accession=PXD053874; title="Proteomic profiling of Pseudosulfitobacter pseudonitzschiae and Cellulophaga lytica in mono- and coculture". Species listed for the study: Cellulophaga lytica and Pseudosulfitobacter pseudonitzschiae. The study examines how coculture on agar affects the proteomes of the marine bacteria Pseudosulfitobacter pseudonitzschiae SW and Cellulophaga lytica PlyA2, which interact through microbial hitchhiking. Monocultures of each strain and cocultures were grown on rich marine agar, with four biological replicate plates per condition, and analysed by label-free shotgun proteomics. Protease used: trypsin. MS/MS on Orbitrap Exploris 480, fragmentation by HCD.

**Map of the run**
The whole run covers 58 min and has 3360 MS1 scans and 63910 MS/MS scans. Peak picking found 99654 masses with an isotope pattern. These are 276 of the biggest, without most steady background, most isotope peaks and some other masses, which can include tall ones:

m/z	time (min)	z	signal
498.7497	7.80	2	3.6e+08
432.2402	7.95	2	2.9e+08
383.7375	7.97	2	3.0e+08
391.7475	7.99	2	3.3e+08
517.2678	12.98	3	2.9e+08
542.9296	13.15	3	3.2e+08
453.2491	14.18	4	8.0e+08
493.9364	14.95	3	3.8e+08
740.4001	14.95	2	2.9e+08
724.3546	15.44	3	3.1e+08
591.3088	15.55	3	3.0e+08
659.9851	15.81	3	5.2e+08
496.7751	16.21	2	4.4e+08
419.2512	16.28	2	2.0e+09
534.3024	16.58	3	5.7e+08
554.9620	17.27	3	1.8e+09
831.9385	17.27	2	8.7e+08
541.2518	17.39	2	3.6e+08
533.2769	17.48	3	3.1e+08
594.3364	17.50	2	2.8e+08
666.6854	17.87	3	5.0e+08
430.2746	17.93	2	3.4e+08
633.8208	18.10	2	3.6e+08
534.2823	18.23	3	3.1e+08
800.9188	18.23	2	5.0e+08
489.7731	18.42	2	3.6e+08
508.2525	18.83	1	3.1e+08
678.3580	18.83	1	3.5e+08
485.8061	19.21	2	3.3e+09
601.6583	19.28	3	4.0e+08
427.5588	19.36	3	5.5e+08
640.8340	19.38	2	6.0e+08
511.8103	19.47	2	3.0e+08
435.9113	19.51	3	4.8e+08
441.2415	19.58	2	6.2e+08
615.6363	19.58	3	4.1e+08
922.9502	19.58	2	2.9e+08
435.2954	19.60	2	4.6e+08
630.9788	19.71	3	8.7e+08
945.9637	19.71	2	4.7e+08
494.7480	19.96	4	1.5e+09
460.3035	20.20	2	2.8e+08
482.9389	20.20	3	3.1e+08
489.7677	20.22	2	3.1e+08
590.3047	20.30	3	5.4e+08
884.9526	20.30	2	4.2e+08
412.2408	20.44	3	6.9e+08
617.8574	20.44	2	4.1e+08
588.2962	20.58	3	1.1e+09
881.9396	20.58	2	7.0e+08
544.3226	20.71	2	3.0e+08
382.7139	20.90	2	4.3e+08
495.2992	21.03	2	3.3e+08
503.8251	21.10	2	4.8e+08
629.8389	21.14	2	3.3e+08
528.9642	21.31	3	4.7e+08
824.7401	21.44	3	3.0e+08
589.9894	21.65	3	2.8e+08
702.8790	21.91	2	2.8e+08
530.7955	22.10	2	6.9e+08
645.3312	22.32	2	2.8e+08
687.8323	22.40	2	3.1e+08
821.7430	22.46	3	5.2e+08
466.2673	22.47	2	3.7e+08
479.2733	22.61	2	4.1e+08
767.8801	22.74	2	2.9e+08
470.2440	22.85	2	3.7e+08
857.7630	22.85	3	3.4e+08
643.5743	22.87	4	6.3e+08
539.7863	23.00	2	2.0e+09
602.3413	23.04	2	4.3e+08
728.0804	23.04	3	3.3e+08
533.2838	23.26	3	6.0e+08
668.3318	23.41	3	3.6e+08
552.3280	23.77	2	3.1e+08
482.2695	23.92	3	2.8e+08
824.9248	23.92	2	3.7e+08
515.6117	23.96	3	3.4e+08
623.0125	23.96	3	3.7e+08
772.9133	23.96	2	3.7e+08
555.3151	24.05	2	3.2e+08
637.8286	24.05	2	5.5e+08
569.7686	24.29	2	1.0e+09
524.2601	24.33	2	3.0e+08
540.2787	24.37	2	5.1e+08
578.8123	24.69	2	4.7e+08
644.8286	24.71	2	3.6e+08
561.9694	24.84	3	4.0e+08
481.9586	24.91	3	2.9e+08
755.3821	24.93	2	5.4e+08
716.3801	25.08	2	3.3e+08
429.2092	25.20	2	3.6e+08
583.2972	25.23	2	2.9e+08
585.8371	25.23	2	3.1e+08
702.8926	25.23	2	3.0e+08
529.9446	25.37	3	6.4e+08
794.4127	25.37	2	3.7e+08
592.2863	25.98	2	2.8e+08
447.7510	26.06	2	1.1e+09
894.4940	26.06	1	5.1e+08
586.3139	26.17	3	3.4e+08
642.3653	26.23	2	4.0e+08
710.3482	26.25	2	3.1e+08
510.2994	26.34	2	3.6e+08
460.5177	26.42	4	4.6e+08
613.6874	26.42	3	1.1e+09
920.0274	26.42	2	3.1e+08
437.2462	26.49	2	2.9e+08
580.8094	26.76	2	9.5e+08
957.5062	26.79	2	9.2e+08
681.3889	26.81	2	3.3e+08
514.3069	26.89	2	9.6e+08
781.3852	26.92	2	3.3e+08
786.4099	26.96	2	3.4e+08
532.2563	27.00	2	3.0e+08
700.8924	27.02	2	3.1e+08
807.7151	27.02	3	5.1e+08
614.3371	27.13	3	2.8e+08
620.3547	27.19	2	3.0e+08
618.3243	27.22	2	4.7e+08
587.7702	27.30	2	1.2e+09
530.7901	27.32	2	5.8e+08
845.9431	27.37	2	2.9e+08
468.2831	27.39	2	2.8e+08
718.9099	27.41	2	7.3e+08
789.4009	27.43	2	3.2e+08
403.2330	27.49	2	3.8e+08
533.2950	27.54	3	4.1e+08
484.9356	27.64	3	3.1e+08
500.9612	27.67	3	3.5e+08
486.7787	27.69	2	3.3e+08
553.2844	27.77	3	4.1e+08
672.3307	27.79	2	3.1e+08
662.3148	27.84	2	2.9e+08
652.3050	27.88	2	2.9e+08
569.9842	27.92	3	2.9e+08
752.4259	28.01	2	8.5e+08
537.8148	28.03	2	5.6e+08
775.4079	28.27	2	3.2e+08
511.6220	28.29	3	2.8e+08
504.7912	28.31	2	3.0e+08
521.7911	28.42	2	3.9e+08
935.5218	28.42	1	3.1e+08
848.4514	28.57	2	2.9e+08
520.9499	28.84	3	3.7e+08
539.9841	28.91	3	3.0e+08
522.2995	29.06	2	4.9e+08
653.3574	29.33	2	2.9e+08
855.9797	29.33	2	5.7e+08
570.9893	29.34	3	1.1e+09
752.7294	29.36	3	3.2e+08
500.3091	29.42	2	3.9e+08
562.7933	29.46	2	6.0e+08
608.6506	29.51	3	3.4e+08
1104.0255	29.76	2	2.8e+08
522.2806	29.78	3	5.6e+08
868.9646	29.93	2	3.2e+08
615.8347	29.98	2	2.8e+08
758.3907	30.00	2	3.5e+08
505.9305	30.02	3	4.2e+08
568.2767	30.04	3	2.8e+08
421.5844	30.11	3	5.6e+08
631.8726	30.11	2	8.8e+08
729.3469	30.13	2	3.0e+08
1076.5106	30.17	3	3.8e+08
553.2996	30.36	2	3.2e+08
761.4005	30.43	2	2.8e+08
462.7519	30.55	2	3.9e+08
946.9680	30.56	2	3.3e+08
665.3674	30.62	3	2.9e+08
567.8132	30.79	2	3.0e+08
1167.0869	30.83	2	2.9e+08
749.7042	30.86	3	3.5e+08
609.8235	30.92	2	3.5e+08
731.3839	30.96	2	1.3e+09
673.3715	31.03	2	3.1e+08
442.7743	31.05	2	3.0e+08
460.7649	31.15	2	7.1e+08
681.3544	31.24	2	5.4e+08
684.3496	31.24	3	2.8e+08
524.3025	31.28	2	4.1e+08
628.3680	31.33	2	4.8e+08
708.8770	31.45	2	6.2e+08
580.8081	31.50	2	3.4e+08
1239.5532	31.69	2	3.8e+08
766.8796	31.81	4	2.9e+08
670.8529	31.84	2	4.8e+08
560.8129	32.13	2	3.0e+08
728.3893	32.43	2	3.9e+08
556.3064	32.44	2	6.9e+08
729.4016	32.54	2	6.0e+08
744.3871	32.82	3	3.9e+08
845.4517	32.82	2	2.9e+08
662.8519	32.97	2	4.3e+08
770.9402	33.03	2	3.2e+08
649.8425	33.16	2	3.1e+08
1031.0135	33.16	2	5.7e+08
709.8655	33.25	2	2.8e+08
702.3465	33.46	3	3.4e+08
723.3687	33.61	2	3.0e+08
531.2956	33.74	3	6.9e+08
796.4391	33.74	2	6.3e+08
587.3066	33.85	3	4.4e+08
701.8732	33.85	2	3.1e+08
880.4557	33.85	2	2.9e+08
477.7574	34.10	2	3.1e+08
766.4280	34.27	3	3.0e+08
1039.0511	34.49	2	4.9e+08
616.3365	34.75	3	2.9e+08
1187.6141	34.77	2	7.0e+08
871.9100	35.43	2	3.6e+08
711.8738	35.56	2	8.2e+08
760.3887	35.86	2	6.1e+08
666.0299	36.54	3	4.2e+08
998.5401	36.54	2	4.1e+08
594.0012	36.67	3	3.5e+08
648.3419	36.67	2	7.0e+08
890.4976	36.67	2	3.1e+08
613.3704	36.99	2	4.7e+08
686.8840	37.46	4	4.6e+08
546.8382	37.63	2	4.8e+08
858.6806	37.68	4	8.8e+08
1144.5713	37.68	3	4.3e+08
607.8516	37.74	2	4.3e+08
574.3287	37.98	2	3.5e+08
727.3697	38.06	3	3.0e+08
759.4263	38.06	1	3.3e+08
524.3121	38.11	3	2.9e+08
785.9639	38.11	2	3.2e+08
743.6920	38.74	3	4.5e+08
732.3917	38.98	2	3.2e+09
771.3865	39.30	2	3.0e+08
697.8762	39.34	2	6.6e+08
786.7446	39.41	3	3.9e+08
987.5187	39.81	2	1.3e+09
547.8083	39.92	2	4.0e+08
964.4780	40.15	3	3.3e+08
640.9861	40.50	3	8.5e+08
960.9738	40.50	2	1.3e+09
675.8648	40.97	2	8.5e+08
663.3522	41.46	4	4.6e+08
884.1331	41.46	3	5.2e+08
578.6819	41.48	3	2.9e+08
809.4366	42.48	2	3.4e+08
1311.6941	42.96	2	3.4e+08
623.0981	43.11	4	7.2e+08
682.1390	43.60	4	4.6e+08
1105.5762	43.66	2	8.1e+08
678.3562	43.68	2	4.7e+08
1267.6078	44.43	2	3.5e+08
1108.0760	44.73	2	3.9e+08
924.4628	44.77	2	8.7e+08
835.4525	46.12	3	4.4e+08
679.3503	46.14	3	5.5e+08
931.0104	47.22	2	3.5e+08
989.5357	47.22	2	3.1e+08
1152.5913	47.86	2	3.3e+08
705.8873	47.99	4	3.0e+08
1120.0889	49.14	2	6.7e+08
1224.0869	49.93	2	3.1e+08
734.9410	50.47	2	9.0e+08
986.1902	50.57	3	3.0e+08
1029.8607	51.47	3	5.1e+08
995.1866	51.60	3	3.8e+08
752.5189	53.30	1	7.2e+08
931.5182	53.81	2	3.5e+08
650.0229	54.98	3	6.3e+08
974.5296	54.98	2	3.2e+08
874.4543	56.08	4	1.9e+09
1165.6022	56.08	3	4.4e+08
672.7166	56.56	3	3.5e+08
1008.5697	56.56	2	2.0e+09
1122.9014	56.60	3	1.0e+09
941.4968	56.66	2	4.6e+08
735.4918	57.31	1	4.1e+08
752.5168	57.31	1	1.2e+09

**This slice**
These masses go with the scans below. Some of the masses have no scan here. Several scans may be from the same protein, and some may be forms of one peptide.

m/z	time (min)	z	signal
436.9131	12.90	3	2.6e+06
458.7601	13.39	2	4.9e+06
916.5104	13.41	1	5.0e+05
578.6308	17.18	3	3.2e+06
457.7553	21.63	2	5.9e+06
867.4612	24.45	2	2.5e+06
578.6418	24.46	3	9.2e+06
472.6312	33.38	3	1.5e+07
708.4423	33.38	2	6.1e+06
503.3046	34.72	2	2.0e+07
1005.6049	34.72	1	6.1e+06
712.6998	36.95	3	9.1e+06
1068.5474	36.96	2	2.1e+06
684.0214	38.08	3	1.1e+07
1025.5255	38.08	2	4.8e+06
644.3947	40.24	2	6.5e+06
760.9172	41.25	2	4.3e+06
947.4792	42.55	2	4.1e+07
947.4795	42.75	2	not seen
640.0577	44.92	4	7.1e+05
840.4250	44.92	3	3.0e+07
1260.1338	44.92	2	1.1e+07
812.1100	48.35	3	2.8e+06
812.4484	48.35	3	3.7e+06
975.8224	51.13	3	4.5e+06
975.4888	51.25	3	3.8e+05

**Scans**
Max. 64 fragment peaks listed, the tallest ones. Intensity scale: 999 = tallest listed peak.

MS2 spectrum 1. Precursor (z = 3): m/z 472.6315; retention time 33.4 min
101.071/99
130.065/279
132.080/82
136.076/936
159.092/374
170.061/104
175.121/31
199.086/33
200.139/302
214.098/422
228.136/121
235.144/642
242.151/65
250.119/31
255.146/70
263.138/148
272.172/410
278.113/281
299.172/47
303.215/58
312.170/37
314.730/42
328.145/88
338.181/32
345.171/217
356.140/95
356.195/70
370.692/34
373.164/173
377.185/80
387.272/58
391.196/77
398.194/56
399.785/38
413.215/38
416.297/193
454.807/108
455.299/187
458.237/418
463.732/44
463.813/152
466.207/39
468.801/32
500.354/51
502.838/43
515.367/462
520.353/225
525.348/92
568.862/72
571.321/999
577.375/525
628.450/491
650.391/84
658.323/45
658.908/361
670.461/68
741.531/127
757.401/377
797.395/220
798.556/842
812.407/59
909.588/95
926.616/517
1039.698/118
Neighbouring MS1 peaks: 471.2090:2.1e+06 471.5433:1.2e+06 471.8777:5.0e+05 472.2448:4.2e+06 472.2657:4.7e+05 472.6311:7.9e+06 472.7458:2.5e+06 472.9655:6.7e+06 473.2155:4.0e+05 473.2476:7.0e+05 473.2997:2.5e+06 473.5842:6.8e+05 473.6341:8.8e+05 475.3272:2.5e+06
Marked peaks:
101.07  Imm-Q
136.08  Imm-Y
200.14  y3-NH3 2+
228.14  internal-NL
235.14  a2
242.15  internal-LQ
250.12  internal-YN-CO
263.14  b2
278.11  internal-YN
299.17  internal-LQG
303.22  y2
314.73  y5 2+
356.20  internal-NLQ
377.19  b3
391.20  internal-YNL
399.79  y7 2+
413.22  internal-NLQG
416.30  y3
455.30  y8-NH3 2+
463.81  y8 2+
515.37  y4
520.35  y9 2+
568.86  y10-NH3 2+
577.38  y10 2+
628.45  y5
650.39  y11-NH3 2+
658.32  b6-NH3
658.91  y11 2+
741.53  y6
798.56  y7
909.59  y8-NH3
926.62  y8
1039.70  y9
Sequences that fit:
1. VYNLQGLIVLRK, 99%
From: Beta-agarase (Celly_2860, F0RBM7)

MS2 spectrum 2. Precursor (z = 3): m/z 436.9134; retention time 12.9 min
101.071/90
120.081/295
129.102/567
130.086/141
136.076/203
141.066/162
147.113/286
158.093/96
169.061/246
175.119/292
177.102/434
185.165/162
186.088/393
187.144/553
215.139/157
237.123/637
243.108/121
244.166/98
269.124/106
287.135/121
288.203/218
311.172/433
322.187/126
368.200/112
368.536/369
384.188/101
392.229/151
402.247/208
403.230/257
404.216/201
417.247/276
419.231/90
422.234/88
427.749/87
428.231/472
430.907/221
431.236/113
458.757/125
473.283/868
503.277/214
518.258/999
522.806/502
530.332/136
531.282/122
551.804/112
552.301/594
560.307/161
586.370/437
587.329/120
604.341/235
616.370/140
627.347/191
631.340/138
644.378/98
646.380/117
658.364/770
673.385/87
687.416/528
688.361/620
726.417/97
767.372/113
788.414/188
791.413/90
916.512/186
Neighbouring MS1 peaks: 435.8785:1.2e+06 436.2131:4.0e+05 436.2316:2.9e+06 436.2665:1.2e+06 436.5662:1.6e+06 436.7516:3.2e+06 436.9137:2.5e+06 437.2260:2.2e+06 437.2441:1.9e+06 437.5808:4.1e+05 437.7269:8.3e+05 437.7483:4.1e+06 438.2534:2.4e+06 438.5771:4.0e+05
Marked peaks:
136.08  Imm-Y
158.09  y1-NH3
175.12  y1
237.12  a2
288.20  y2
403.23  y9 3+
417.25  y3
430.91  p-H2O 3+
431.24  p-NH3 3+
458.76  y7 2+
522.81  y8 2+
530.33  y4
604.34  y9 2+
788.41  y6
916.51  y7
Sequences that fit:
1. TYKKEEIELR, 99%
From: Mandelate racemase/muconate lactonizing protein (Celly_2694, F0RAE8)
Probably co-isolated: ANTLAQVR (2+, m/z 436.75): b2 186.09, b3 287.14, y3 402.25, y4 473.28, y5 586.37, y6 687.42

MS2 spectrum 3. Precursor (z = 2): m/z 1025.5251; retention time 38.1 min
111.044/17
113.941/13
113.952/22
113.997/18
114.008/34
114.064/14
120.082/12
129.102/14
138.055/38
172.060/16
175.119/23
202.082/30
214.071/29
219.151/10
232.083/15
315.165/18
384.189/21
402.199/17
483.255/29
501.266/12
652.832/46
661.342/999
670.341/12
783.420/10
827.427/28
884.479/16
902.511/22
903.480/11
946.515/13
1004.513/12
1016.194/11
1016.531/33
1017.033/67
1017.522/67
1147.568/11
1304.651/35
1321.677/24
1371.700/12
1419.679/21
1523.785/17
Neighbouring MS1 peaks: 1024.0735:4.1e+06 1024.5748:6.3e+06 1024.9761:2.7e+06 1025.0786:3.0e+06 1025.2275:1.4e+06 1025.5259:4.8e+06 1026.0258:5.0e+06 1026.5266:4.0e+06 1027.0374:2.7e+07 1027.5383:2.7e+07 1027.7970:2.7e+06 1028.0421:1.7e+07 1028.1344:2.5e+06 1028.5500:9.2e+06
Marked peaks:
120.08  Imm-F
175.12  y1
202.08  b2
315.17  b3
384.19  b4-H2O
402.20  b4
483.26  b5-H2O
501.27  b5
652.83  y10-NH3 2+
661.34  y10 2+
670.34  y5-NH3
783.42  y6-NH3
1016.53  p-H2O 2+
1017.03  p-H2O 2+ isotope
1304.65  y10-NH3
1321.68  y10
1419.68  y11-NH3
Sequences that fit:
1. SNISVIDPFNYLNNQRR, 90%
From: Beta-agarase (Celly_2860, F0RBM7)

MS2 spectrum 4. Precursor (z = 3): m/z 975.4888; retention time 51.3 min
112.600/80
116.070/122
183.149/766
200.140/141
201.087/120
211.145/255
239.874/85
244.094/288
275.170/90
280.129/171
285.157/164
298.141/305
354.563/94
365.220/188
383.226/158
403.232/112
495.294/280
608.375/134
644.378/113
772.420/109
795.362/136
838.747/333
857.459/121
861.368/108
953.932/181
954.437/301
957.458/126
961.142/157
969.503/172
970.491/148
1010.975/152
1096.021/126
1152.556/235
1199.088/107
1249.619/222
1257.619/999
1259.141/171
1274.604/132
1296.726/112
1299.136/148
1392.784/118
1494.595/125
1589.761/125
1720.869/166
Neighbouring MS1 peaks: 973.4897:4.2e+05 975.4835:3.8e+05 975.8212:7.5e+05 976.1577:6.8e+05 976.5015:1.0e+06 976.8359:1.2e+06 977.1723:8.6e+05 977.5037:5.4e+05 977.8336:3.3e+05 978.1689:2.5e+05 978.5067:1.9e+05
Marked peaks:
201.09  b2
275.17  y2
280.13  b3-H2O
285.16  internal-ING
298.14  b3
403.23  y3
495.29  internal-PINGL
608.38  internal-PINGLI
644.38  y5
772.42  y6
795.36  y13 2+
953.93  y15 2+
954.44  y15 2+ isotope
1152.56  y19 2+
1257.62  y21 2+
1589.76  y13
Sequences that fit:
1. EAPIPINGLIWMGEESFMHQQIQQK, 90%
From: Mandelate racemase/muconate lactonizing protein (Celly_2694, F0RAE8)

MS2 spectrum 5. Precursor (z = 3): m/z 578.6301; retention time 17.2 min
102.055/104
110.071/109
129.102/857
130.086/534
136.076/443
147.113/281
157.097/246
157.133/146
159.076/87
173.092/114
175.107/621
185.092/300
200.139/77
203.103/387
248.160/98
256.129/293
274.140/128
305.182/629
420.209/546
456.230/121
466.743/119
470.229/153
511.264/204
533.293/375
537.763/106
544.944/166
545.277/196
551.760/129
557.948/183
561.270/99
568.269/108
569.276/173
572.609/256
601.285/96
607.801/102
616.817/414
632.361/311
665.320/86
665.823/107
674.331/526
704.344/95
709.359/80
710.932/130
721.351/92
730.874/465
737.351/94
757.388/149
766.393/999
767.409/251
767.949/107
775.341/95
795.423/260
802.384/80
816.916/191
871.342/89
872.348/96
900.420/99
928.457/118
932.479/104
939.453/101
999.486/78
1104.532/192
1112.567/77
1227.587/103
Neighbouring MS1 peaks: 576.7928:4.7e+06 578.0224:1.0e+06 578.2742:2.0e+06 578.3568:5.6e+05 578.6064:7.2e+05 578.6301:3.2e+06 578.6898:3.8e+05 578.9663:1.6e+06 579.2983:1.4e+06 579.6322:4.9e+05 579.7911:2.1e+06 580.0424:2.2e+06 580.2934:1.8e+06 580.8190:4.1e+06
Marked peaks: none
Sequences that fit: no peptide assigned

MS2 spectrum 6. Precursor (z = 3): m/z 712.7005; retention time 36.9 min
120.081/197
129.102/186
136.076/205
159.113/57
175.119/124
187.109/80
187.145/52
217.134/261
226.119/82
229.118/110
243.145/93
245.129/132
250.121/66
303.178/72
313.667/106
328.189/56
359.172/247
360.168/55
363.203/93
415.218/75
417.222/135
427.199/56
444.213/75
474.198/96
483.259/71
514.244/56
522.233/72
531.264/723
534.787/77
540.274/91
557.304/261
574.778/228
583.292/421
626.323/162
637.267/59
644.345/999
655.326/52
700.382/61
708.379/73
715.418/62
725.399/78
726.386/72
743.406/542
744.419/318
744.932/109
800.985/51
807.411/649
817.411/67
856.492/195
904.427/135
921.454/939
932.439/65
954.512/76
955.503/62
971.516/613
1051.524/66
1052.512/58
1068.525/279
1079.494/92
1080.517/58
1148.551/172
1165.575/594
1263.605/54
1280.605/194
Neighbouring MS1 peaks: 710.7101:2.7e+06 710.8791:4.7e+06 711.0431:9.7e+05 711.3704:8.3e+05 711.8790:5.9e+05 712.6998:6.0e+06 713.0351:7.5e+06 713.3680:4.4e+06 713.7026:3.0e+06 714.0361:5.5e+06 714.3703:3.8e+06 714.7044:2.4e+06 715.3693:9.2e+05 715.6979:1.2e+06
Marked peaks:
120.08  Imm-F
136.08  Imm-Y
159.11  internal-SV-CO
175.12  y1
187.11  internal-SV
217.13  internal-PF-CO
226.12  b2-NH3
229.12  internal-ID
243.15  b2
245.13  internal-PF
303.18  y2
313.67  b6-H2O 2+
328.19  internal-VID
359.17  internal-PFN
363.20  b7-H2O 2+
415.22  internal-SVID
417.22  y3
474.20  internal-DPFN
522.23  internal-PFNY
531.26  y4
534.79  b10 2+
540.27  b5-NH3
557.30  b5
574.78  y9-NH3 2+
583.29  y9 2+
626.32  b6-H2O
725.40  b7-H2O
743.41  b7
807.41  y6
856.49  b8
904.43  y7-NH3
921.45  y7
971.52  b9
1068.53  y8
1148.55  y9-NH3
1165.58  y9
1280.61  y10
Sequences that fit:
1. NKSNISVIDPFNYLNNQR, 99%
From: Beta-agarase (Celly_2860, F0RBM7)

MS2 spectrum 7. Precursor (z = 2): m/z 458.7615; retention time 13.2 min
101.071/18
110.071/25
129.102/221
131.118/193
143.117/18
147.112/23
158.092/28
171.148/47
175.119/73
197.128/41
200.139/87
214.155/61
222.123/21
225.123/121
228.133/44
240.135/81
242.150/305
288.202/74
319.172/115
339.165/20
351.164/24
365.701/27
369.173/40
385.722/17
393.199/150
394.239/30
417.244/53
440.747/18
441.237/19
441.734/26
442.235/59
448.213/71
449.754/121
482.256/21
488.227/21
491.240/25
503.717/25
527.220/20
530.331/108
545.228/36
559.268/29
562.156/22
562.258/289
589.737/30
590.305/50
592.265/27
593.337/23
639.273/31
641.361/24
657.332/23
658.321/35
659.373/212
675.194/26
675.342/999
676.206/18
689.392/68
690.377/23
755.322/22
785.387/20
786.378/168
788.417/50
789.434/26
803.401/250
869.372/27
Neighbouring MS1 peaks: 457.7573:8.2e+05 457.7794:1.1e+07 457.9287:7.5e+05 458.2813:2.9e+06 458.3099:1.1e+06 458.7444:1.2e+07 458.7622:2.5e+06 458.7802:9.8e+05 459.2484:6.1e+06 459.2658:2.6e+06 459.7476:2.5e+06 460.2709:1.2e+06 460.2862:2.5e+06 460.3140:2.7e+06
Relative to scan 2, this peptide measures about 392.21 Da lighter. Recurring here: scan 2's y1, y2, y3, y4 and y6.
Marked peaks:
158.09  y1-NH3
175.12  y1
240.14  b2-H2O
288.20  y2
369.17  b3-H2O
417.24  y3
449.75  p-H2O 2+
482.26  b4-H2O
530.33  y4
641.36  y5-H2O
659.37  y5
788.42  y6
Sequences that fit:
1. KEEIELR, 50%
2. EKELELR, 50%
The fragments do not clearly separate these candidates.
From: Mandelate racemase/muconate lactonizing protein (Celly_2694, F0RAE8), if the peptide is right
Probably co-isolated: IQLNEGSR (2+, m/z 458.75): b2 242.15, y3 319.17, y4 448.21, y5 562.26, y6 675.34, y7 803.40

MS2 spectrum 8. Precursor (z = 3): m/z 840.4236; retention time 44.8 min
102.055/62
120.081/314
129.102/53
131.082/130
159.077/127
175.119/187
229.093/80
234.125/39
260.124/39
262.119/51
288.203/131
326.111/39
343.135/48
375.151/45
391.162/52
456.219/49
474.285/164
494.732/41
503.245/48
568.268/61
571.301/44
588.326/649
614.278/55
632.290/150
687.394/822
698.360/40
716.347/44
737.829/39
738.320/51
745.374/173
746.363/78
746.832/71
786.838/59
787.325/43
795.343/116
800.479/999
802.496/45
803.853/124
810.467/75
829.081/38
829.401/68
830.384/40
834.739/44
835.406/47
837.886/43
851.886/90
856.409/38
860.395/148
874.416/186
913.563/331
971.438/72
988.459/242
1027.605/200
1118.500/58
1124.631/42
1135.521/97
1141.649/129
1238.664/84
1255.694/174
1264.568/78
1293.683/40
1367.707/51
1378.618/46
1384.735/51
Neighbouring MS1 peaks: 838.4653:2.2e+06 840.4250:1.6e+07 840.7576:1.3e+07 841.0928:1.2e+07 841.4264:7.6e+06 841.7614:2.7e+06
Marked peaks:
102.06  Imm-E
120.08  Imm-F
131.08  a2
159.08  b2
175.12  y1
229.09  internal-NN
234.13  internal-NF-CO
260.12  b3
262.12  internal-NF
288.20  y2
343.14  internal-NNN
375.15  b4
391.16  internal-ENF
456.22  internal-NNNL
474.29  y3
494.73  b9 2+
503.25  b5
568.27  b10 2+
571.30  y4-NH3
588.33  y4
614.28  b6-H2O
632.29  b6
687.39  y5
737.83  b13-H2O 2+
738.32  b13-NH3 2+
745.37  b7
746.83  b13 2+
795.34  b14-NH3 2+
800.48  y6
803.85  b14 2+
851.89  b15-NH3 2+
856.41  b8-H2O
860.40  b15 2+
874.42  b8
913.56  y7
971.44  b9-NH3
988.46  b9
1027.61  y8
1118.50  b10-NH3
1124.63  y9-NH3
1135.52  b10
1141.65  y9
1238.66  y10-NH3
1255.69  y10
1264.57  b11
1367.71  y11-NH3
1378.62  b12
1384.74  y11
Sequences that fit:
1. SATDKELENFENNNLLVNWIR, 99%
From: Beta-agarase (Celly_2860, F0RBM7)

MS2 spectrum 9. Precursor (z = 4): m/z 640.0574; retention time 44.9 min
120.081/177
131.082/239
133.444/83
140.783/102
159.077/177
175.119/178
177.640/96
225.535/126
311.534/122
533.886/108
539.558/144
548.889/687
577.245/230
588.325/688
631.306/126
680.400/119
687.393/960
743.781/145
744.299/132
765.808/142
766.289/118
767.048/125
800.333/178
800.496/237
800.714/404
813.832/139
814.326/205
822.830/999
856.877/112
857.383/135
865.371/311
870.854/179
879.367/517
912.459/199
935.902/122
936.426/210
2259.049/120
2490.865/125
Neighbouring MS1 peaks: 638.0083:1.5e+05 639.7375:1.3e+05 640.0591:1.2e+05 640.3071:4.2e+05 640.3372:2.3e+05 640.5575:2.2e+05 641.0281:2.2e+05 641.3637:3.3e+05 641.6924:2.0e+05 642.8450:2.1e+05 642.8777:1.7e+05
Marked peaks:
120.08  Imm-F
131.08  a2
159.08  b2
175.12  y1
588.33  y4
687.39  y5
765.81  b13 2+
766.29  b7-NH3
813.83  b14-H2O 2+
814.33  b14-NH3 2+
822.83  b14 2+
870.85  b15-NH3 2+
879.37  b15 2+
935.90  b16 2+
Sequences that fit:
1. SATDKELENFENNNLLVNWIR with a calcium ion in place of two protons (+37.947 Da) (unlocalised), 40%
2. none of these, 60%
From: Beta-agarase (Celly_2860, F0RBM7), if the peptide is right

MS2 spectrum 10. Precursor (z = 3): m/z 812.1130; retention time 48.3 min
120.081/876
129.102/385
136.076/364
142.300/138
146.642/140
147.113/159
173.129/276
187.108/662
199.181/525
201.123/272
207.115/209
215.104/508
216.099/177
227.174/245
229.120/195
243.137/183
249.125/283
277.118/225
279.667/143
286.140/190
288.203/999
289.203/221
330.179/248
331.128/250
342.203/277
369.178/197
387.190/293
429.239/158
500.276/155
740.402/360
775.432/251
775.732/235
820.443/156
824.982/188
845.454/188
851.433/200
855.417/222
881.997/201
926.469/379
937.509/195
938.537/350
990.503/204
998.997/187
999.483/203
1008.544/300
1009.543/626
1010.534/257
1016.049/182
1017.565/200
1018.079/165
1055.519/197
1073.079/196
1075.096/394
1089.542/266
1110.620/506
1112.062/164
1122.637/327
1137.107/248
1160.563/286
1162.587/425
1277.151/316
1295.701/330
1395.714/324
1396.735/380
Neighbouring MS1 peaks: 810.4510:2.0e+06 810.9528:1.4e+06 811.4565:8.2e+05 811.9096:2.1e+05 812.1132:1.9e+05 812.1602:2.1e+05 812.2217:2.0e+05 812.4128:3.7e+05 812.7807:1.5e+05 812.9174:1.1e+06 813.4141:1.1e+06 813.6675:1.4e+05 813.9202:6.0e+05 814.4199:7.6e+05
Marked peaks:
129.10  y1-H2O
136.08  Imm-Y
147.11  y1
187.11  a2
201.12  y2-NH3
215.10  b2
286.14  b3
342.20  internal-VLE
387.19  internal-DGTL
775.43  y14 2+
824.98  y15 2+
882.00  y16 2+
938.54  y17 2+
1017.57  y19 2+
1075.10  y20 2+
1110.62  y21 2+
Sequences that fit:
1. DVADGTLNVSSLEKGIYVLELAK, 90%
From: Beta-agarase (Celly_2860, F0RBM7)

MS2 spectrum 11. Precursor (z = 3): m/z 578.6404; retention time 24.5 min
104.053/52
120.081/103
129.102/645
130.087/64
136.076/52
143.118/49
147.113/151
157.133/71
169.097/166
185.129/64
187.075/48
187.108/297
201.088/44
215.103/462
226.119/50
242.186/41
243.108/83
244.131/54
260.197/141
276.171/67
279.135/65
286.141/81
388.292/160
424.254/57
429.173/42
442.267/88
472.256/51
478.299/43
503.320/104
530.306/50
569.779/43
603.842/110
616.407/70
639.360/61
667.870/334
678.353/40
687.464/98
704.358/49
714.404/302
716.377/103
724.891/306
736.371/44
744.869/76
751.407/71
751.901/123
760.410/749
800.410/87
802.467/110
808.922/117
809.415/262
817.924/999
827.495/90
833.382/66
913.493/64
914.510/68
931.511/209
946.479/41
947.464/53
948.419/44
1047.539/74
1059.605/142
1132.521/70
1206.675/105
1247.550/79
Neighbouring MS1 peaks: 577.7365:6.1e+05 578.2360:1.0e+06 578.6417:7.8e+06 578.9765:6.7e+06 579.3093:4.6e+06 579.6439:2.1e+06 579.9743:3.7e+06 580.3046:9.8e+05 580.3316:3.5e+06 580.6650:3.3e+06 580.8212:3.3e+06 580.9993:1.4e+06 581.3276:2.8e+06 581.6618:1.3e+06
Marked peaks:
120.08  Imm-F
129.10  y1-H2O
130.09  y1-NH3
147.11  y1
157.13  internal-AL-CO
185.13  internal-AL
187.11  a2
215.10  b2
242.19  y2-H2O
243.11  internal-ANG
244.13  internal-DK
260.20  y2
276.17  internal-FK
286.14  b3
388.29  y3
503.32  y4
530.31  y9 2+
603.84  y10 2+
616.41  y5
639.36  y11 2+
667.87  y12 2+
716.38  y13-NH3 2+
724.89  y13 2+
751.41  y14-H2O 2+
751.90  y14-NH3 2+
760.41  y14 2+
802.47  y7
808.92  y15-H2O 2+
809.42  y15-NH3 2+
817.92  y15 2+
913.49  y8-H2O
931.51  y8
1059.61  y9
1206.68  y10
Sequences that fit:
1. VDANGAFKEDALDKLK, 99%
From: Mandelate racemase/muconate lactonizing protein (Celly_2694, F0RAE8)

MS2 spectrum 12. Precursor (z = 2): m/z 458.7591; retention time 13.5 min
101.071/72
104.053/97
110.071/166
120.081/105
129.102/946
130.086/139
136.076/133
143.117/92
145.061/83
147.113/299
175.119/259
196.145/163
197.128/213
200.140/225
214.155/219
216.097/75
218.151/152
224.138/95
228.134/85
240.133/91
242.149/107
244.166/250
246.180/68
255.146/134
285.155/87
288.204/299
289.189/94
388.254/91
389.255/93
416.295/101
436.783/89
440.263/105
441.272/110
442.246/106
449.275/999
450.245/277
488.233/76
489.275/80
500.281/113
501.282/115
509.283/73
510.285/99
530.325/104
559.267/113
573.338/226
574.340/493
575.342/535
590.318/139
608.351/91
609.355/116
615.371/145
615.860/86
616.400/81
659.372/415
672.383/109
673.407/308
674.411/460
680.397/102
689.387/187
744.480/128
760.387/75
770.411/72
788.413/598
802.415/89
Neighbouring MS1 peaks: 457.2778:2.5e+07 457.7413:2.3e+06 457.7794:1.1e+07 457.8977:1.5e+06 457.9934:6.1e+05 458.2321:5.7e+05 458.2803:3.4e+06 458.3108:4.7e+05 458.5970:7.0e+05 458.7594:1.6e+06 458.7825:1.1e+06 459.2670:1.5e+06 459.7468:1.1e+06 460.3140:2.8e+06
Compared with scan 2, the neutral mass is about 392.21 Da lighter. The peaks in common include that scan's y1, y2, y4 and y6.
Marked peaks:
175.12  y1
240.13  b2-H2O
288.20  y2
450.25  p-NH3 2+
530.33  y4
659.37  y5
770.41  y6-H2O
788.41  y6
Sequences that fit:
1. KEEIELR, 99%
From: Mandelate racemase/muconate lactonizing protein (Celly_2694, F0RAE8)

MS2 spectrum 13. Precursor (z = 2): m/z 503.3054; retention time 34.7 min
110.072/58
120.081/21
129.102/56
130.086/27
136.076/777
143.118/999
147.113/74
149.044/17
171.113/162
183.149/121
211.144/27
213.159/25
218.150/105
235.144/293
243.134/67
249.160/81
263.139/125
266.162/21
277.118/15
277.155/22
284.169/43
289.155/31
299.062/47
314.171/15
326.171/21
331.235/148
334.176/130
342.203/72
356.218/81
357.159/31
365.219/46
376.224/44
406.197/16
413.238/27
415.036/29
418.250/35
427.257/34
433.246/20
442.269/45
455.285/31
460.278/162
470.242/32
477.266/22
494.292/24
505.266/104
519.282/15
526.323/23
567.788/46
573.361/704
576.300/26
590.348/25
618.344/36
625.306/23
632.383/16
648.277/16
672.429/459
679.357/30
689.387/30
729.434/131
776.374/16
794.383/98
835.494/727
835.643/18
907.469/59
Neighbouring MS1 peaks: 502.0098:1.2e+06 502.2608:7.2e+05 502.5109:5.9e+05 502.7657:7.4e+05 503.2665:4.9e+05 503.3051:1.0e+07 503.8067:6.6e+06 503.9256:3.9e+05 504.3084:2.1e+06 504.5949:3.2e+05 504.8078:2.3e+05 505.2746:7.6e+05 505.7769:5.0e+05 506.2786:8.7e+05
Marked peaks:
129.10  y1-H2O
130.09  y1-NH3
136.08  Imm-Y
143.12  a2
147.11  y1
171.11  b2
213.16  internal-VL
218.15  y2
235.14  internal-YV-CO
243.13  internal-LE
249.16  internal-IY-CO
263.14  internal-YV
277.16  internal-IY
314.17  internal-ELA
331.24  y3
334.18  b3
342.20  internal-VLE
356.22  internal-LEL
376.22  internal-IYV
418.25  y7 2+
427.26  internal-LELA
433.25  b4
442.27  y4-H2O
455.29  internal-VLEL
460.28  y4
505.27  internal-YVLE
573.36  y5
672.43  y6
835.49  y7
Sequences that fit:
1. GIYVLELAK, 99%
From: Beta-agarase (Celly_2860, F0RBM7)

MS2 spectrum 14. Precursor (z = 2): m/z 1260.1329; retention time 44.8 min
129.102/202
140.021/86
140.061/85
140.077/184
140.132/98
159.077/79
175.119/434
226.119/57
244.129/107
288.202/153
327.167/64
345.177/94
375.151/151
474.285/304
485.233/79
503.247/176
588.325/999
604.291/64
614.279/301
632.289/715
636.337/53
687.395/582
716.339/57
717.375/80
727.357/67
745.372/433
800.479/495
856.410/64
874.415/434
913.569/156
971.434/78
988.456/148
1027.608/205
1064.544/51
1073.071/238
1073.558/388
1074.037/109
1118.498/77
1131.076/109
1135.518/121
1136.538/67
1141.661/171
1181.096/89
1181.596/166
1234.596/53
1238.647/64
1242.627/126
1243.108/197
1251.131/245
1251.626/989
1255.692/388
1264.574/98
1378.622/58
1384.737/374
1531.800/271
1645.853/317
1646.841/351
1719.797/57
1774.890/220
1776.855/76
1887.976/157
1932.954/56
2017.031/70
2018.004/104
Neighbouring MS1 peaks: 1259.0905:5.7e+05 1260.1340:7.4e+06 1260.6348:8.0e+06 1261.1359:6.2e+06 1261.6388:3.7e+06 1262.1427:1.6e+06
The same neutral mass as scan 8, in a different charge state and at about the same time. Recurring here: that scan's y4, y5, y6, y7, y8, y9, y10 and y11.
Marked peaks:
159.08  b2
175.12  y1
244.13  internal-DK
288.20  y2
327.17  internal-TDK-H2O
345.18  internal-TDK
375.15  b4
474.29  y3
485.23  b5-H2O
503.25  b5
588.33  y4
604.29  a6
614.28  b6-H2O
632.29  b6
687.40  y5
717.38  a7
727.36  b7-H2O
745.37  b7
800.48  y6
856.41  b8-H2O
874.42  b8
913.57  y7
971.43  b9-NH3
988.46  b9
1027.61  y8
1064.54  y17-NH3 2+
1073.07  y17 2+
1118.50  b10-NH3
1135.52  b10
1141.66  y9
1181.10  y19 2+
1181.60  y19 2+ isotope
1251.13  p-H2O 2+
1251.63  p-NH3 2+
1255.69  y10
1264.57  b11
1378.62  b12
1384.74  y11
1531.80  y12
1645.85  y13
1719.80  b15
1774.89  y14
1887.98  y15
2017.03  y16
Sequences that fit:
1. SATDKELENFENNNLLVNWIR, 99%
From: Beta-agarase (Celly_2860, F0RBM7)

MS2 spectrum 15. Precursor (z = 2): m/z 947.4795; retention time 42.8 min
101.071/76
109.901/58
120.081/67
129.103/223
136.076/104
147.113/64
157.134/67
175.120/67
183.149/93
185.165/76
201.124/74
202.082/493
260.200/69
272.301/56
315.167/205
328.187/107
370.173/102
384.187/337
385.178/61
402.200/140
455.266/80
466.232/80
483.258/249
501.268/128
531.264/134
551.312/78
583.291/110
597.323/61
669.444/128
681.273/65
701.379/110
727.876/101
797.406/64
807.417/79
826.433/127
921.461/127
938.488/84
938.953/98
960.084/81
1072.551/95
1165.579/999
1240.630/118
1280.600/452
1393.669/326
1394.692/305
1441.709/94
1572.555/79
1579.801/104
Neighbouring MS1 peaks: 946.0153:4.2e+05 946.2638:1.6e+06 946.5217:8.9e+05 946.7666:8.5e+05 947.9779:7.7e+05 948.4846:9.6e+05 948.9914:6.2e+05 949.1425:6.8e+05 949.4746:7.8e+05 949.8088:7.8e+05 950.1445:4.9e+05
Against scan 3, this peptide measures about 156.09 Da lighter. Shared peaks include scan 3's b2, b3, b4, b5 and y1. Moved by the same mass, divided by the ion's charge: scan 3's y10 to 1165.58 (y9 here), y10 2+ to 583.29 (y9 2+ here).
Marked peaks:
101.07  Imm-Q
120.08  Imm-F
136.08  Imm-Y
175.12  y1
201.12  internal-IS
202.08  b2
315.17  b3
328.19  internal-VID
384.19  b4-H2O
385.18  b4-NH3
402.20  b4
483.26  b5-H2O
501.27  b5
531.26  y4
583.29  y9 2+
597.32  b6-NH3
807.42  y6
826.43  b8
921.46  y7
938.49  p-H2O 2+
938.95  p-NH3 2+
1165.58  y9
1280.60  y10
1393.67  y11
1579.80  y13
Sequences that fit:
1. SNISVIDPFNYLNNQR, 99%
From: Beta-agarase (Celly_2860, F0RBM7)

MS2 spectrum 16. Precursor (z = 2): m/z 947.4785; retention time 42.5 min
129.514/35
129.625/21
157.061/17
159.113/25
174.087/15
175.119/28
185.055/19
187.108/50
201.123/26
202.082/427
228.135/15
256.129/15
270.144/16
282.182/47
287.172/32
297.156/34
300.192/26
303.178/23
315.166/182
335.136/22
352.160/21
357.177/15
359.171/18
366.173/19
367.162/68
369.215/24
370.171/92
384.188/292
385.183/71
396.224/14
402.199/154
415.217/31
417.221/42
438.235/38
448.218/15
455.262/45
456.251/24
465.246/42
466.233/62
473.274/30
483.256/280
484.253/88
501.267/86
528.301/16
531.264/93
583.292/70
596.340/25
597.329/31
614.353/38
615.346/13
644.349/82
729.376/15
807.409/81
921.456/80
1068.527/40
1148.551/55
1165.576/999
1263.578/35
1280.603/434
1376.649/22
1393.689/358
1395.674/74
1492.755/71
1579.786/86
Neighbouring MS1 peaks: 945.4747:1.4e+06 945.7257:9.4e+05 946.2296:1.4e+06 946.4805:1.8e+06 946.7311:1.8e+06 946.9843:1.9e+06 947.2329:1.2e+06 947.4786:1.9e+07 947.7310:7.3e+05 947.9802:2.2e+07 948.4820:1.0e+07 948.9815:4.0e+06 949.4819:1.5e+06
The same precursor as scan 15 and at about the same time. The peaks in common include scan 15's y4, y6, y7, y9, y9 2+, y10, y11 and y13.
Marked peaks:
159.11  internal-SV-CO
174.09  a2
175.12  y1
185.06  b2-NH3
187.11  internal-SV
201.12  internal-IS
202.08  b2
228.14  internal-NI
282.18  internal-ISV-H2O
287.17  a3
297.16  b3-H2O
300.19  internal-ISV
303.18  y2
315.17  b3
359.17  internal-PFN
384.19  b4-H2O
402.20  b4
415.22  internal-SVID
417.22  y3
473.27  a5
483.26  b5-H2O
501.27  b5
531.26  y4
583.29  y9 2+
596.34  b6-H2O
597.33  b6-NH3
614.35  b6
644.35  y5
729.38  b7
807.41  y6
921.46  y7
1068.53  y8
1148.55  y9-NH3
1165.58  y9
1263.58  y10-NH3
1280.60  y10
1376.65  y11-NH3
1393.69  y11
1492.76  y12
1579.79  y13
Sequences that fit:
1. SNISVIDPFNYLNNQR, 99%
From: Beta-agarase (Celly_2860, F0RBM7)

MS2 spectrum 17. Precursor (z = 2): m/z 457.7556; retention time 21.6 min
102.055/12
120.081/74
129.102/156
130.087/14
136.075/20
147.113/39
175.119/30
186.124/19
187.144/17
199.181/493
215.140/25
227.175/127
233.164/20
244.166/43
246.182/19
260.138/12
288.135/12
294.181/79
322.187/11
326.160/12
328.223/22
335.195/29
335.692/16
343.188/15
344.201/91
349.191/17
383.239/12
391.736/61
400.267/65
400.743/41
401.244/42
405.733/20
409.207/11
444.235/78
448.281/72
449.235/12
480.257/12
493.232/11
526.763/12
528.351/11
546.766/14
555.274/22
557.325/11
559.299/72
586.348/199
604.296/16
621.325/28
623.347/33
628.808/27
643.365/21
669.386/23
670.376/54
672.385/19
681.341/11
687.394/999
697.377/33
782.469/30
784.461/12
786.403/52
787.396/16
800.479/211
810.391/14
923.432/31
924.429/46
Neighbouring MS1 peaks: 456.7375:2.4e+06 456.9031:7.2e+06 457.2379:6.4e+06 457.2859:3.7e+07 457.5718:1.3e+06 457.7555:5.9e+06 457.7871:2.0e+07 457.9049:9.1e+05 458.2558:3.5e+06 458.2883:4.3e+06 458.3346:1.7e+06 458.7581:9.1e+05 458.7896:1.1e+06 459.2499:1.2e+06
Marked peaks:
120.08  Imm-F
129.10  y1-H2O
130.09  y1-NH3
136.08  Imm-Y
147.11  y1
294.18  y2
409.21  y3
449.24  p-NH3 2+
604.30  b5-NH3
621.33  b5
786.40  y6
Sequences that fit:
1. KYTLDFK, 90%
From: Mandelate racemase/muconate lactonizing protein (Celly_2694, F0RAE8)

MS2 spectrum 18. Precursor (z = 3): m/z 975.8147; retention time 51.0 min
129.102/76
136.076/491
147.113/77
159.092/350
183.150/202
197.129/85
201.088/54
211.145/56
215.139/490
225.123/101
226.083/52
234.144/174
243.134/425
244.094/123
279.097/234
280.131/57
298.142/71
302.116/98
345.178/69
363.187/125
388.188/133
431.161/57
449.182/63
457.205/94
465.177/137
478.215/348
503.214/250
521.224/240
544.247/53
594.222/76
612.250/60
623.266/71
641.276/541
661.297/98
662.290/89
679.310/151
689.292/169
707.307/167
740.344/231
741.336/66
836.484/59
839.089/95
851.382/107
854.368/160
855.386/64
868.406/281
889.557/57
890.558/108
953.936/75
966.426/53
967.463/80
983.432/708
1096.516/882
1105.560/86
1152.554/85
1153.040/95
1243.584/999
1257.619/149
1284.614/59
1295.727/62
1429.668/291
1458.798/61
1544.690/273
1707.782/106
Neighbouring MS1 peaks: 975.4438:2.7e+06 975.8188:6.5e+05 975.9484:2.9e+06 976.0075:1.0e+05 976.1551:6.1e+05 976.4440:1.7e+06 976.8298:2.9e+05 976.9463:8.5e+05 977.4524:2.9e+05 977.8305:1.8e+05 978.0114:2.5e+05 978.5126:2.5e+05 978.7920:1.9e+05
Marked peaks:
129.10  y1-H2O
147.11  y1
159.09  Imm-W
201.09  b2
280.13  b3-H2O
298.14  b3
953.94  y15 2+
1153.04  y19 2+
1257.62  y10-NH3
Sequences that fit:
1. EAPIPIN[+0.9840]GLIWMGEESFMHQQIQQK, 35%
2. EAPIPINGLIWMGEESFMHQQIQQK selected as M+1, 10%
3. none of these, 55%
A deamidated peptide is hard to tell from a heavier isotope of the unmodified one.
From: Mandelate racemase/muconate lactonizing protein (Celly_2694, F0RAE8), if the peptide is right

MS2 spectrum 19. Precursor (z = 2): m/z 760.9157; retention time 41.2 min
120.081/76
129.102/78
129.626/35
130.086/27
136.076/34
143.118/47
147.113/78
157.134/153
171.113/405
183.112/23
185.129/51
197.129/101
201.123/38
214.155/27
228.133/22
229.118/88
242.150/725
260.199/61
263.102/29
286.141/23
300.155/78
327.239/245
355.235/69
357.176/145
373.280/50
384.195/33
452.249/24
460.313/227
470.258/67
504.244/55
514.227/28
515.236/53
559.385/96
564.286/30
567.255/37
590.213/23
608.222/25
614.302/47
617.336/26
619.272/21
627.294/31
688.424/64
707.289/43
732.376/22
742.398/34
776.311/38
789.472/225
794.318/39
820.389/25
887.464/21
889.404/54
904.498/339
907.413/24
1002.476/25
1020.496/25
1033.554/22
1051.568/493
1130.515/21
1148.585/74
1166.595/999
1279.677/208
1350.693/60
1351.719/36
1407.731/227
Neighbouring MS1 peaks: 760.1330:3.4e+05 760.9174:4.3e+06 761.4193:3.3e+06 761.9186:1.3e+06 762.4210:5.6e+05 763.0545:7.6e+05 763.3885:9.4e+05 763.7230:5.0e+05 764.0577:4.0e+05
Marked peaks:
120.08  Imm-F
129.10  y1-H2O
130.09  y1-NH3
143.12  a2
147.11  y1
157.13  internal-AI-CO
171.11  b2
183.11  internal-SL-H2O
185.13  internal-AI
201.12  internal-SL
214.16  a3
229.12  internal-ID
242.15  b3
260.20  y2
263.10  internal-DF
300.16  internal-AID
327.24  a4
355.24  b4
357.18  internal-GAID
373.28  y3
452.25  b5-H2O
460.31  y4
470.26  b5
559.39  y5
688.42  y6
789.47  y7
887.46  y8-NH3
904.50  y8
1033.55  y9-H2O
1051.57  y9
1148.59  y10-H2O
1166.60  y10
1279.68  y11
1407.73  y13
Sequences that fit:
1. IGAIDFDTEVSLLK, 99%
From: Mandelate racemase/muconate lactonizing protein (Celly_2694, F0RAE8)

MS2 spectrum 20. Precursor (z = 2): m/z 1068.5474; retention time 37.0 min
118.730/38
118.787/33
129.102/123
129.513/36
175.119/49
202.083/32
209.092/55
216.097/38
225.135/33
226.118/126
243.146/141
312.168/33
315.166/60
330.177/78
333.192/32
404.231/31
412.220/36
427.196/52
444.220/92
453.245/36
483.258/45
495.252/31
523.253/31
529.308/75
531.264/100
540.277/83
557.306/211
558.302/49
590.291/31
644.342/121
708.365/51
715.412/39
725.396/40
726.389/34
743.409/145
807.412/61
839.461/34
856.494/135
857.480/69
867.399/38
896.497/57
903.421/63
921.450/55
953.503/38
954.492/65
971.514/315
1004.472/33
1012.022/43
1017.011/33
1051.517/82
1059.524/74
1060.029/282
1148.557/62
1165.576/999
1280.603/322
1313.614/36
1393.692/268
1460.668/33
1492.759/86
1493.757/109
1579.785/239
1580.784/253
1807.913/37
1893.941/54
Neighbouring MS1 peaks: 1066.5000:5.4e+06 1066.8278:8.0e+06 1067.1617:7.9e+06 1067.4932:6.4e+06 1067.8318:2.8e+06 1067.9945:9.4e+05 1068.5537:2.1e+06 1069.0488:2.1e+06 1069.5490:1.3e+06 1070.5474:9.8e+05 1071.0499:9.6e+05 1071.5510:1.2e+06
Same neutral mass as scan 6, at another charge and at about the same time. Shared peaks include scan 6's b8, b9, y1, y4, y6, y7, y9 and y10.
Marked peaks:
175.12  y1
202.08  internal-SN
225.14  b2-H2O
226.12  b2-NH3
243.15  b2
312.17  b3-H2O
315.17  internal-SNI
330.18  b3
427.20  b4-NH3
444.22  b4
529.31  a5
531.26  y4
540.28  b5-NH3
557.31  b5
644.34  b6
715.41  a7
725.40  b7-H2O
743.41  b7
807.41  y6
839.46  b8-NH3
856.49  b8
921.45  y7
953.50  b9-H2O
954.49  b9-NH3
971.51  b9
1060.03  p-NH3 2+
1148.56  y9-NH3
1165.58  y9
1280.60  y10
1393.69  y11
1492.76  b13
1493.76  b13 isotope
1579.79  y13
1580.78  y13 isotope
1893.94  y16
Sequences that fit:
1. NKSNISVIDPFNYLNNQR, 99%
From: Beta-agarase (Celly_2860, F0RBM7)

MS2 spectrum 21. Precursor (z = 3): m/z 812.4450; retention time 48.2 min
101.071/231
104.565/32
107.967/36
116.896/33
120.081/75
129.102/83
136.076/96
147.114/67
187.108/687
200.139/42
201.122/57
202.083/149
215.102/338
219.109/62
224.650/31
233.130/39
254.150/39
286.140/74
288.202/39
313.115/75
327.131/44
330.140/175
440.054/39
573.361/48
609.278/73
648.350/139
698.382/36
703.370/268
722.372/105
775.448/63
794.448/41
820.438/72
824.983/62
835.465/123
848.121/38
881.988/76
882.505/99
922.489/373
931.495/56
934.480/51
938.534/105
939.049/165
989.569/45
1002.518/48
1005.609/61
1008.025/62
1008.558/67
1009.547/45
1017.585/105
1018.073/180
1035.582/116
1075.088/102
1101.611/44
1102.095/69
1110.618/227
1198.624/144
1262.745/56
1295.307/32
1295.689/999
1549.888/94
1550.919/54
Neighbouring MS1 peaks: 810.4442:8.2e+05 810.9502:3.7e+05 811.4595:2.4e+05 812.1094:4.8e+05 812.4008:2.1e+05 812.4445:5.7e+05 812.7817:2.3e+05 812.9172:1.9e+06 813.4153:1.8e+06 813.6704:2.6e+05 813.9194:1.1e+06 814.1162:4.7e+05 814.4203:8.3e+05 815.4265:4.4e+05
Marked peaks:
129.10  y1-H2O
136.08  Imm-Y
147.11  y1
187.11  a2
200.14  y2-H2O
201.12  y2-NH3
215.10  b2
286.14  b3
573.36  y5
775.45  y14 2+
824.98  y15 2+
881.99  y16 2+
922.49  b18-H2O 2+
931.50  b18 2+
938.53  y17 2+
1005.61  y9
1008.56  y19-H2O 2+
1017.59  y19 2+
1075.09  y20 2+
1101.61  y21-H2O 2+
1102.10  y21-NH3 2+
1110.62  y21 2+
1262.75  y11
1549.89  y14
Sequences that fit:
1. DVADGTLNVSSLEKGIYVLELAK selected as M+1, 98%
From: Beta-agarase (Celly_2860, F0RBM7)

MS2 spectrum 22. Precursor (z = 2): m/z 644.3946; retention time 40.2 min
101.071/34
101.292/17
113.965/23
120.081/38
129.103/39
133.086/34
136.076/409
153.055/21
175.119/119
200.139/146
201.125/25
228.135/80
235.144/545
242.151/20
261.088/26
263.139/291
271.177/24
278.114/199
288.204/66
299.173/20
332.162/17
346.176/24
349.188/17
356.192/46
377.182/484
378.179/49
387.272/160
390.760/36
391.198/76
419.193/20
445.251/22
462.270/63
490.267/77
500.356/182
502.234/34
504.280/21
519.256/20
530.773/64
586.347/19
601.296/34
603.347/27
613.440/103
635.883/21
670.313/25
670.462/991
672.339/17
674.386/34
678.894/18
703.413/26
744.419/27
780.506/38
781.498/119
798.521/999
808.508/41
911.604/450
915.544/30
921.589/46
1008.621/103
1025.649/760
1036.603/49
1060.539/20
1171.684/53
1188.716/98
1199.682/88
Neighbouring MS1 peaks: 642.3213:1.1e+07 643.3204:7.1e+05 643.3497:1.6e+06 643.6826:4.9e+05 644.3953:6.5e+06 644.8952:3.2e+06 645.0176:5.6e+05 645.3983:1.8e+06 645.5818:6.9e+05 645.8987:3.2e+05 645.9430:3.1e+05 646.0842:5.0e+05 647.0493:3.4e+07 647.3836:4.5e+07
Against scan 1, this peptide measures about 128.10 Da lighter. Recurring here: scan 1's b2 and b3. Moved by the same mass: scan 1's y2 to 175.12 (y1 here), y3 to 288.20 (y2 here), y4 to 387.27 (y3 here), y5 to 500.36 (y4 here), y6 to 613.44 (y5 here).
Marked peaks:
101.07  Imm-Q
136.08  Imm-Y
175.12  y1
200.14  internal-NL-CO
228.14  internal-NL
235.14  a2
242.15  internal-LQ
263.14  b2
271.18  y2-NH3
278.11  internal-YN
288.20  y2
299.17  internal-LQG
349.19  a3
356.19  internal-NLQ
377.18  b3
387.27  y3
391.20  internal-YNL
462.27  a4
490.27  b4
500.36  y4
519.26  internal-YNLQ
586.35  y10-NH3 2+
601.30  b5-NH3
613.44  y5
635.88  p-NH3 2+
670.46  y6
781.50  y7-NH3
798.52  y7
911.60  y8
1008.62  y9-NH3
1025.65  y9
1171.68  y10-NH3
1188.72  y10
Sequences that fit:
1. VYNLQGLIVLR, 99%
From: Beta-agarase (Celly_2860, F0RBM7)

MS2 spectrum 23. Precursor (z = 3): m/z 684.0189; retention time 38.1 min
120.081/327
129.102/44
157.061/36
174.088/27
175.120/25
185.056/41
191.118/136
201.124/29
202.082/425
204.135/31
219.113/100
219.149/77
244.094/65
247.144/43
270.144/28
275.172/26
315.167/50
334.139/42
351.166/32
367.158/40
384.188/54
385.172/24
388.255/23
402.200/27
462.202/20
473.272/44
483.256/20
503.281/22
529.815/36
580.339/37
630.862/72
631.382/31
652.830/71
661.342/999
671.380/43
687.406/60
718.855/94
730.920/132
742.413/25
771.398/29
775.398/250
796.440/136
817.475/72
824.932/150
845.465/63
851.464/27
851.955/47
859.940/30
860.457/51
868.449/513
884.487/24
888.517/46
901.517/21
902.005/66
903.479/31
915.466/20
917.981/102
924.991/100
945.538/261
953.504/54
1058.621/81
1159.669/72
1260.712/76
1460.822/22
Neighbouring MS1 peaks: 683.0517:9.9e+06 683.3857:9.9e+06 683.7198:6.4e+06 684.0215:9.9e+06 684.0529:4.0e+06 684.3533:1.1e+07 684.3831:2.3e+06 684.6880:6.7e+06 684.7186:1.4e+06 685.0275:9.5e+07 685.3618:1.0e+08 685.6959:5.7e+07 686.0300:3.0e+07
The same neutral mass as scan 3, in a different charge state and at about the same time. Shared peaks include scan 3's b2, b3, b4, y1 and y10 2+.
Marked peaks:
120.08  Imm-F
174.09  a2
175.12  y1
185.06  b2-NH3
201.12  internal-IS
202.08  b2
315.17  b3
384.19  b4-H2O
385.17  b4-NH3
402.20  b4
483.26  b5-H2O
652.83  y10-NH3 2+
661.34  y10 2+
718.86  y11 2+
775.40  y12 2+
824.93  y13 2+
859.94  y14-NH3 2+
868.45  y14 2+
924.99  y15 2+
Sequences that fit:
1. SNISVIDPFNYLNNQRR, 90%
From: Beta-agarase (Celly_2860, F0RBM7)

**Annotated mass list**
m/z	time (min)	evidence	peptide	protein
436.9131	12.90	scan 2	TYKKEEIELR	Mandelate racemase/muconate lactonizing protein (F0RAE8)
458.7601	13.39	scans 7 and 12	KEEIELR	Mandelate racemase/muconate lactonizing protein (F0RAE8)
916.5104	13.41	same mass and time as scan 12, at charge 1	KEEIELR	Mandelate racemase/muconate lactonizing protein (F0RAE8)
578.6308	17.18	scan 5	unassigned	-
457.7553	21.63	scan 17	KYTLDFK	Mandelate racemase/muconate lactonizing protein (F0RAE8)
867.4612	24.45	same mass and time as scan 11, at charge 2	VDANGAFKEDALDKLK	Mandelate racemase/muconate lactonizing protein (F0RAE8)
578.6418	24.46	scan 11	VDANGAFKEDALDKLK	Mandelate racemase/muconate lactonizing protein (F0RAE8)
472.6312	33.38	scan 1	VYNLQGLIVLRK	Beta-agarase (F0RBM7)
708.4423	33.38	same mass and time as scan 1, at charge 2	VYNLQGLIVLRK	Beta-agarase (F0RBM7)
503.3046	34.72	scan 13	GIYVLELAK	Beta-agarase (F0RBM7)
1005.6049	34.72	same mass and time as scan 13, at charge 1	GIYVLELAK	Beta-agarase (F0RBM7)
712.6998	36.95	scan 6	NKSNISVIDPFNYLNNQR	Beta-agarase (F0RBM7)
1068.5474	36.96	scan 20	NKSNISVIDPFNYLNNQR	Beta-agarase (F0RBM7)
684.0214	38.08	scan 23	SNISVIDPFNYLNNQRR	Beta-agarase (F0RBM7)
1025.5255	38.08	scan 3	SNISVIDPFNYLNNQRR	Beta-agarase (F0RBM7)
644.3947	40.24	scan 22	VYNLQGLIVLR	Beta-agarase (F0RBM7)
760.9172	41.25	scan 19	IGAIDFDTEVSLLK	Mandelate racemase/muconate lactonizing protein (F0RAE8)
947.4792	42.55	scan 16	SNISVIDPFNYLNNQR	Beta-agarase (F0RBM7)
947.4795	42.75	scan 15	SNISVIDPFNYLNNQR	Beta-agarase (F0RBM7)
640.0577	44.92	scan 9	SATDKELENFENNNLLVNWIR and a calcium ion in place of two protons (+37.947 Da), position not fixed by the fragments (only a guess)	Beta-agarase (F0RBM7), if the peptide is right
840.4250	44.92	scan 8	SATDKELENFENNNLLVNWIR	Beta-agarase (F0RBM7)
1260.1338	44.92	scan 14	SATDKELENFENNNLLVNWIR	Beta-agarase (F0RBM7)
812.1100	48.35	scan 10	DVADGTLNVSSLEKGIYVLELAK	Beta-agarase (F0RBM7)
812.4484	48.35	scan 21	DVADGTLNVSSLEKGIYVLELAK selected as M+1	Beta-agarase (F0RBM7)
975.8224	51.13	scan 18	EAPIPIN[+0.9840]GLIWMGEESFMHQQIQQK (only a guess)	Mandelate racemase/muconate lactonizing protein (F0RAE8), if the peptide is right
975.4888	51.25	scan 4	EAPIPINGLIWMGEESFMHQQIQQK	Mandelate racemase/muconate lactonizing protein (F0RAE8)

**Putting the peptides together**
- Scans 1, 3, 6, 8, 10, 13, 14, 15, 16, 20, 21, 22 and 23: 8 peptides of Beta-agarase (Celly_2860, F0RBM7). These scans cover residues 310-328, 351-371 and 427-461 of its 475 residues. Scan 9 may belong here too.
- Scans 2, 4, 11, 12, 17 and 19: 6 peptides of Mandelate racemase/muconate lactonizing protein (Celly_2694, F0RAE8). These scans cover residues 7-13, 114-138, 150-163 and 168-193 of its 349 residues. Scans 7 and 18 may belong here too.